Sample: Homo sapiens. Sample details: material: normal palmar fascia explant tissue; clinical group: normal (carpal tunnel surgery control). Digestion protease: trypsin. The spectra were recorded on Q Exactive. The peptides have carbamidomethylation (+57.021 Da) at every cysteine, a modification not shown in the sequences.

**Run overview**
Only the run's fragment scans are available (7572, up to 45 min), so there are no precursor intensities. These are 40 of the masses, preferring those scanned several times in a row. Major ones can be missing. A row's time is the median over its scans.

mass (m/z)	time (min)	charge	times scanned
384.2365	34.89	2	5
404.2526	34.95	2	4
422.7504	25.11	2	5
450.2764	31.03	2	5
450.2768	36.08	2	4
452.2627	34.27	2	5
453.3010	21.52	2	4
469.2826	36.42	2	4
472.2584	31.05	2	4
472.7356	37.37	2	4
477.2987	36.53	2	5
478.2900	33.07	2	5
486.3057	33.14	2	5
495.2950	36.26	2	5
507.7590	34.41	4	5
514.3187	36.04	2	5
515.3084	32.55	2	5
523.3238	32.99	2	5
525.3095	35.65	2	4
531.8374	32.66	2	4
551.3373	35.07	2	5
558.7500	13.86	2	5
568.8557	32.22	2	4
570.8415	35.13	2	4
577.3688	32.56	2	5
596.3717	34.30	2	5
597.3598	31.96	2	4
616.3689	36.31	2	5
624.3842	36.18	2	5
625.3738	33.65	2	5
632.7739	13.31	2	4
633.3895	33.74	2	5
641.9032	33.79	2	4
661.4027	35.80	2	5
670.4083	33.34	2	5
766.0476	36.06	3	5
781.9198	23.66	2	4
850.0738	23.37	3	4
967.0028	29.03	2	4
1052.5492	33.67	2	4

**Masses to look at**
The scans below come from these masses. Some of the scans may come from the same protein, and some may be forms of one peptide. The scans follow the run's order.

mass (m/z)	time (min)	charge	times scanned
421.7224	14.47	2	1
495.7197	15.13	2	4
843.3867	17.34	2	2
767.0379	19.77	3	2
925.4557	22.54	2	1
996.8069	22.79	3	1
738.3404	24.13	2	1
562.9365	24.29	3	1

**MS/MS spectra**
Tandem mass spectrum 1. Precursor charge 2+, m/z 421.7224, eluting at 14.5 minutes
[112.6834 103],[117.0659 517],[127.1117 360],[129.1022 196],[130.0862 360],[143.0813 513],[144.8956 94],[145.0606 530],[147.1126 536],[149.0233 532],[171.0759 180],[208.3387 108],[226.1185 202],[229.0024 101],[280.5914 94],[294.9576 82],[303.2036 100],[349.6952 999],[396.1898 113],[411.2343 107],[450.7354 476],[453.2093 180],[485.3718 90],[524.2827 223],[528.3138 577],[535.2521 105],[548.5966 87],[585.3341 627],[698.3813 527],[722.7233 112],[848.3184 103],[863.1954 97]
Identified fragments:
m/z 117.07: a2+
m/z 129.10: y1-H2O+
m/z 130.09: y1-NH3+
m/z 143.08: internal-P[Oxidation]G-CO
m/z 145.06: b2+
m/z 147.11: y1+
m/z 171.08: internal-P[Oxidation]G
m/z 226.12: internal-PQ
m/z 303.20: y3+
m/z 349.70: y7++
m/z 396.19: internal-P[Oxidation]GPQ
m/z 453.21: internal-P[Oxidation]GPQG
m/z 528.31: y5+
m/z 585.33: y6+
m/z 698.38: y7+
Proposed sequence: GSP[Oxidation]GPQGVK (probable, 90%)
From: Collagen alpha-1(III) chain (COL3A1, P02461)

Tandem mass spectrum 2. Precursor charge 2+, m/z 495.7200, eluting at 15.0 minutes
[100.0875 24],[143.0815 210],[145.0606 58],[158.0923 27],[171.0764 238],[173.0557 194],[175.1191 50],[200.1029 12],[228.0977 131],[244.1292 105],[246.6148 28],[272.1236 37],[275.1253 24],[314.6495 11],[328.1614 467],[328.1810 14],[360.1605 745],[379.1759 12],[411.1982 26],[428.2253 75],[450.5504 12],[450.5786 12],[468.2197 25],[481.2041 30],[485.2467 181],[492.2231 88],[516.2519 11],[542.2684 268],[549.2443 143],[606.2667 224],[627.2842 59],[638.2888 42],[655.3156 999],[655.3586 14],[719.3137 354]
Identified fragments:
m/z 143.08: internal-P[Oxidation]G-CO
m/z 145.06: a2+
m/z 158.09: y1-NH3+
m/z 171.08: internal-P[Oxidation]G
m/z 173.06: b2+
m/z 175.12: y1+
m/z 228.10: internal-P[Oxidation]GG
m/z 244.13: a3+
m/z 272.12: b3+
m/z 275.13: y5++
m/z 328.16: y7-CH4SO++
m/z 360.16: y7++
m/z 379.18: y3+
m/z 428.23: y4-CH4SO+
m/z 481.20: b6-H2O+
m/z 485.25: y5-CH4SO+
m/z 492.22: y4+
m/z 542.27: y6-CH4SO+
m/z 549.24: y5+
m/z 606.27: y6+
m/z 655.32: y7-CH4SO+
m/z 719.31: y7+
Proposed sequence: DGVP[Oxidation]GGP[Oxidation]GM[Oxidation]R (probable, 90%)
From: Collagen alpha-1(III) chain (COL3A1, P02461)

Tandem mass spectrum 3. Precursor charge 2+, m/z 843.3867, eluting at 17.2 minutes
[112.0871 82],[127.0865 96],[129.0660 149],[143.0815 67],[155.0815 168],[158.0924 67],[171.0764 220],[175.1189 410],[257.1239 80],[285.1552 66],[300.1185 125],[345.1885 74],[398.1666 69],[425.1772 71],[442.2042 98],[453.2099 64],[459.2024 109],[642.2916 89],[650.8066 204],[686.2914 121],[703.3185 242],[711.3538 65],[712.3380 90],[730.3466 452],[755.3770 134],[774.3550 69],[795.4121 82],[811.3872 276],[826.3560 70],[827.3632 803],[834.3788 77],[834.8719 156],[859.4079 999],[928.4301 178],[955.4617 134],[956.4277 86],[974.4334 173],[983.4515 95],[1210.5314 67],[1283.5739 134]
Identified fragments:
m/z 112.09: imm R-NH3
m/z 129.07: b2+
m/z 143.08: internal-AA
m/z 158.09: y1-NH3+
m/z 171.08: internal-P[Oxidation]G
m/z 175.12: y1+
m/z 257.12: b4+
m/z 300.12: internal-GEP[Oxidation]
m/z 398.17: internal-P[Oxidation]GGP[Oxidation]G
m/z 442.20: internal-P[Oxidation]GRD
m/z 459.20: y4-NH3+
m/z 642.29: y13-NH3++
m/z 650.81: y13++
m/z 686.29: y7-NH3+
m/z 703.32: y7+
m/z 712.34: b8+
m/z 827.36: b9+
m/z 834.38: precursor-H2O++
m/z 834.87: precursor-NH3++
m/z 859.41: y9+
m/z 955.46: a11+
m/z 956.43: y10-H2O+
m/z 974.43: y10+
m/z 983.45: b11+
m/z 1283.57: y13-NH3+
Proposed sequence: GAAGEP[Oxidation]GRDGVP[Oxidation]GGP[Oxidation]GMR (uncertain, 40%) / other (uncertain, 60%)
From: Collagen alpha-1(III) chain (COL3A1, P02461), if the peptide is right

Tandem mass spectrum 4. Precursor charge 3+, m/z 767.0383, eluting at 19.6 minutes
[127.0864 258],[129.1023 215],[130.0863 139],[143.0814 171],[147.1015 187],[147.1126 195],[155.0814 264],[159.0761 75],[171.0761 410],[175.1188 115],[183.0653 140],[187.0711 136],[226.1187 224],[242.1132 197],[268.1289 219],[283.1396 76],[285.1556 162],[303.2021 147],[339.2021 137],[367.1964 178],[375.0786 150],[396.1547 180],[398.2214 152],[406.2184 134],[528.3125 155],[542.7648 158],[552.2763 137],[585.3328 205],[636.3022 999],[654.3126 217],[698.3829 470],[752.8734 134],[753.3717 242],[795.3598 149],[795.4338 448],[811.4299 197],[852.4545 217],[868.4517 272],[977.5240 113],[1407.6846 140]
Identified fragments:
m/z 129.10: y1-H2O+
m/z 130.09: y1-NH3+
m/z 147.11: y1+
m/z 159.08: a2+
m/z 187.07: b2+
m/z 226.12: internal-AGP
m/z 242.11: internal-GP[Oxidation]A
m/z 268.13: internal-GPP[Oxidation]
m/z 283.14: internal-GPQ
m/z 285.16: internal-QGV
m/z 303.20: y3+
m/z 367.20: internal-PP[Oxidation]GV
m/z 398.22: y8++
m/z 528.31: y5+
m/z 552.28: internal-P[Oxidation]GPQGV
m/z 585.33: y6+
m/z 698.38: y7+
m/z 752.87: y17++
m/z 753.37: y17++ 13C
m/z 795.36: b10+
m/z 795.43: y8+
m/z 852.45: y9+
m/z 1407.68: y16+
Proposed sequence: GEGGPP[Oxidation]GVAGPP[Oxidation]GGSGP[Oxidation]AGPP[Oxidation]GPQGVK (outside chance, 25%) / GEGGPP[Oxidation]GVAGPP[Oxidation]GGSGPAGP[Oxidation]P[Oxidation]GPQGVK (outside chance, 10%) / other (favoured, 65%)
The doubt is over which residue is modified.
From: Collagen alpha-1(III) chain (COL3A1, P02461), if the peptide is right

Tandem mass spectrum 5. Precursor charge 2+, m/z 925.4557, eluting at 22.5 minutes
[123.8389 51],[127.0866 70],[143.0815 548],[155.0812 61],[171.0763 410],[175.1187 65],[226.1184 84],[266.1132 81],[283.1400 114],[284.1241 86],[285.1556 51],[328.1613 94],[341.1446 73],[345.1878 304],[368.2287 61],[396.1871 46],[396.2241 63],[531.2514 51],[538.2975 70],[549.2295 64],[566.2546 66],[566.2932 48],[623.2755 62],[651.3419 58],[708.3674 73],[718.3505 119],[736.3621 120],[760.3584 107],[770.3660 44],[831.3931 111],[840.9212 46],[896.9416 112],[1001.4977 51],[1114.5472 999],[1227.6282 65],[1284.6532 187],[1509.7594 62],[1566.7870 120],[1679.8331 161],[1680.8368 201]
Identified fragments:
m/z 127.09: internal-GP-CO
m/z 143.08: a2+
m/z 155.08: internal-GP
m/z 171.08: b2+
m/z 175.12: y1+
m/z 226.12: internal-PQ
m/z 266.11: b3-H2O+
m/z 283.14: internal-GPQ
m/z 284.12: b3+
m/z 328.16: y3-NH3+
m/z 341.14: b4+
m/z 345.19: y3+
m/z 396.19: internal-P[Oxidation]GPQ
m/z 396.22: internal-PQGL
m/z 531.25: y5+
m/z 549.23: b6-NH3+
m/z 566.25: b6+
m/z 566.29: internal-P[Oxidation]GPQGL
m/z 623.28: b7+
m/z 708.37: a8+
m/z 718.35: b8-H2O+
m/z 736.36: b8+
m/z 760.36: y8+
m/z 831.39: y9+
m/z 896.94: y19++
m/z 1001.50: y11+
m/z 1114.55: y12+
m/z 1227.63: y13+
m/z 1284.65: y14+
m/z 1509.76: y16+
m/z 1566.79: y17+
m/z 1679.83: y18+
m/z 1680.84: y18+ 13C
Proposed sequence: GP[Oxidation]P[Oxidation]GPQGLP[Oxidation]GLAGTAGEP[Oxidation]GR (favoured, 75%) / other (outside chance, 25%)
From: Collagen alpha-1(III) chain (COL3A1, P02461), if the peptide is right

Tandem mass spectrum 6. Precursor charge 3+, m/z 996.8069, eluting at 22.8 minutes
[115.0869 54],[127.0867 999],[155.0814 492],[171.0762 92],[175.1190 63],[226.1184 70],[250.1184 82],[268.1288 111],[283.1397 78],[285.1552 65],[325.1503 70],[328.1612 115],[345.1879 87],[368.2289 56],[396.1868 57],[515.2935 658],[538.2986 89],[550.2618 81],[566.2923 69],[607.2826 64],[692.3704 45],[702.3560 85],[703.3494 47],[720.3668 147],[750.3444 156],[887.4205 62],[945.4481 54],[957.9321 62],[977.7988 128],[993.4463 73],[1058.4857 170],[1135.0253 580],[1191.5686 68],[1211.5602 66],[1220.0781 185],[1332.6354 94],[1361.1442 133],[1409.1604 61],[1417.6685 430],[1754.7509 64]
Identified fragments:
m/z 127.09: a2+
m/z 155.08: b2+
m/z 171.08: internal-P[Oxidation]G
m/z 175.12: y1+
m/z 226.12: internal-PQ
m/z 250.12: b3-H2O+
m/z 268.13: b3+
m/z 283.14: internal-GPQ
m/z 325.15: b4+
m/z 328.16: y3-NH3+
m/z 345.19: y3+
m/z 396.19: internal-P[Oxidation]GPQ
m/z 515.29: y5+
m/z 550.26: b6+
m/z 566.29: internal-P[Oxidation]GPQGL
m/z 607.28: b7+
m/z 692.37: a8+
m/z 702.36: b8-H2O+
m/z 720.37: b8+
m/z 750.34: y15++
m/z 887.42: y9+
m/z 945.45: y30+++
m/z 957.93: y20++
m/z 977.80: y31+++
m/z 993.45: y21++
m/z 1058.49: y11+
m/z 1135.03: y24++
m/z 1191.57: y25++
m/z 1211.56: y26-NH3++
m/z 1220.08: y26++
m/z 1332.64: y28++
m/z 1361.14: y29++
m/z 1409.16: y30-NH3++
m/z 1417.67: y30++
Proposed sequence: GPP[Oxidation]GPQGLP[Oxidation]GLAGTAGEP[Oxidation]GRDGNP[Oxidation]GSDGLP[Oxidation]GR (uncertain, 40%) / other (uncertain, 60%)
From: Collagen alpha-1(III) chain (COL3A1, P02461), if the peptide is right

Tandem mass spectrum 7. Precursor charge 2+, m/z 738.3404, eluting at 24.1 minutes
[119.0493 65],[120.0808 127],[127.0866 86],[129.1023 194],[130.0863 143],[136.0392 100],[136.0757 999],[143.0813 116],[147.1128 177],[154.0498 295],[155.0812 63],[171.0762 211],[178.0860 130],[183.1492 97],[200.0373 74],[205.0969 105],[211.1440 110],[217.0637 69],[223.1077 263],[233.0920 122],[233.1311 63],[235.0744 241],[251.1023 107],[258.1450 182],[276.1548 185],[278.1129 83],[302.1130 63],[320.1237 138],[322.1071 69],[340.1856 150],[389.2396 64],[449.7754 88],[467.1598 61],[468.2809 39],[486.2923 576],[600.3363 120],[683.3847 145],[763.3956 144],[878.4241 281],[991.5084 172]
Identified fragments:
m/z 129.10: y1-H2O+
m/z 130.09: y1-NH3+
m/z 136.08: imm Y
m/z 147.11: y1+
m/z 183.15: internal-PL-CO
m/z 211.14: internal-PL
m/z 217.06: internal-SM[Oxidation]-H2O
m/z 223.11: a2+
m/z 233.09: b2-H2O+
m/z 235.07: internal-SM[Oxidation]
m/z 251.10: b2+
m/z 258.15: y2-H2O+
m/z 276.15: y2+
m/z 278.11: internal-YN
m/z 320.12: b3-H2O+
m/z 322.11: internal-SSM[Oxidation]
m/z 340.19: internal-PLE
m/z 389.24: y3+
m/z 467.16: b4-H2O+
m/z 468.28: y4-H2O+
m/z 486.29: y4+
m/z 600.34: y5+
m/z 763.40: y6+
m/z 878.42: y7+
m/z 991.51: y8+
Proposed sequence: YSSM[Oxidation]IDYNPLEK (secure, 99%)
From: Myocilin (MYOC, Q99972)

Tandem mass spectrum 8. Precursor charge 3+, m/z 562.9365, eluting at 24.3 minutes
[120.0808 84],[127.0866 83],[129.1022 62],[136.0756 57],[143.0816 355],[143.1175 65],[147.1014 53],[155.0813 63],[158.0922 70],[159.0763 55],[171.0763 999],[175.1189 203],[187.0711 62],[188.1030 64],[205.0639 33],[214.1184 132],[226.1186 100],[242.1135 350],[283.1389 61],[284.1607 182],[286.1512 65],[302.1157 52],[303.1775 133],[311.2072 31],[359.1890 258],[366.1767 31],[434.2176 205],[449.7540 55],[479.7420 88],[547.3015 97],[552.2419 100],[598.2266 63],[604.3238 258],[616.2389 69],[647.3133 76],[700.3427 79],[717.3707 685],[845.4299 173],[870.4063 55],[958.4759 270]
Identified fragments:
m/z 143.08: internal-GP[Oxidation]-CO
m/z 158.09: y1-NH3+
m/z 159.08: a2+
m/z 171.08: internal-GP[Oxidation]
m/z 175.12: y1+
m/z 187.07: b2+
m/z 242.11: internal-GP[Oxidation]A
m/z 284.16: internal-GIP[Oxidation]
m/z 286.15: y3-NH3+
m/z 302.12: internal-MGP[Oxidation]
m/z 303.18: y3+
m/z 359.19: y7++
m/z 434.22: y4+
m/z 479.74: y10++
m/z 547.30: y5+
m/z 598.23: b7-H2O+
m/z 604.32: y6+
m/z 616.24: b7+
m/z 700.34: y7-NH3+
m/z 717.37: y7+
m/z 845.43: y9+
m/z 958.48: y10+
Proposed sequence: GEMGP[Oxidation]AGIP[Oxidation]GAP[Oxidation]GLMGAR (uncertain, 50%) / GEM[Oxidation]GPAGIP[Oxidation]GAP[Oxidation]GLMGAR (uncertain, 40%)
The doubt is over which residue is modified.
From: Collagen alpha-1(III) chain (COL3A1, P02461)

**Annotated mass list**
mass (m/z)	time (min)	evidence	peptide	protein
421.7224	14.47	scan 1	GSP[Oxidation]GPQGVK	COL3A1
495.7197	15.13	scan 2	DGVP[Oxidation]GGP[Oxidation]GM[Oxidation]R	COL3A1
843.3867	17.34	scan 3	GAAGEP[Oxidation]GRDGVP[Oxidation]GGP[Oxidation]GMR (only a guess)	COL3A1, if the peptide is right
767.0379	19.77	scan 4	GEGGPP[Oxidation]GVAGPP[Oxidation]GGSGP[Oxidation]AGPP[Oxidation]GPQGVK (only a guess)	COL3A1, if the peptide is right
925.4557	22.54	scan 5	GP[Oxidation]P[Oxidation]GPQGLP[Oxidation]GLAGTAGEP[Oxidation]GR (uncertain)	COL3A1, if the peptide is right
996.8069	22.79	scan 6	GPP[Oxidation]GPQGLP[Oxidation]GLAGTAGEP[Oxidation]GRDGNP[Oxidation]GSDGLP[Oxidation]GR (only a guess)	COL3A1, if the peptide is right
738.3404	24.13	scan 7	YSSM[Oxidation]IDYNPLEK	MYOC
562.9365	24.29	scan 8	GEMGP[Oxidation]AGIP[Oxidation]GAP[Oxidation]GLMGAR (site uncertain)	COL3A1

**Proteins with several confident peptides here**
- Scans 1, 2 and 8: 3 peptides of Collagen alpha-1(III) chain (COL3A1, P02461). These scans cover residues 396-413, 527-536 and 969-977 of its 1466 residues. Scans 3, 4, 5 and 6 may belong here too.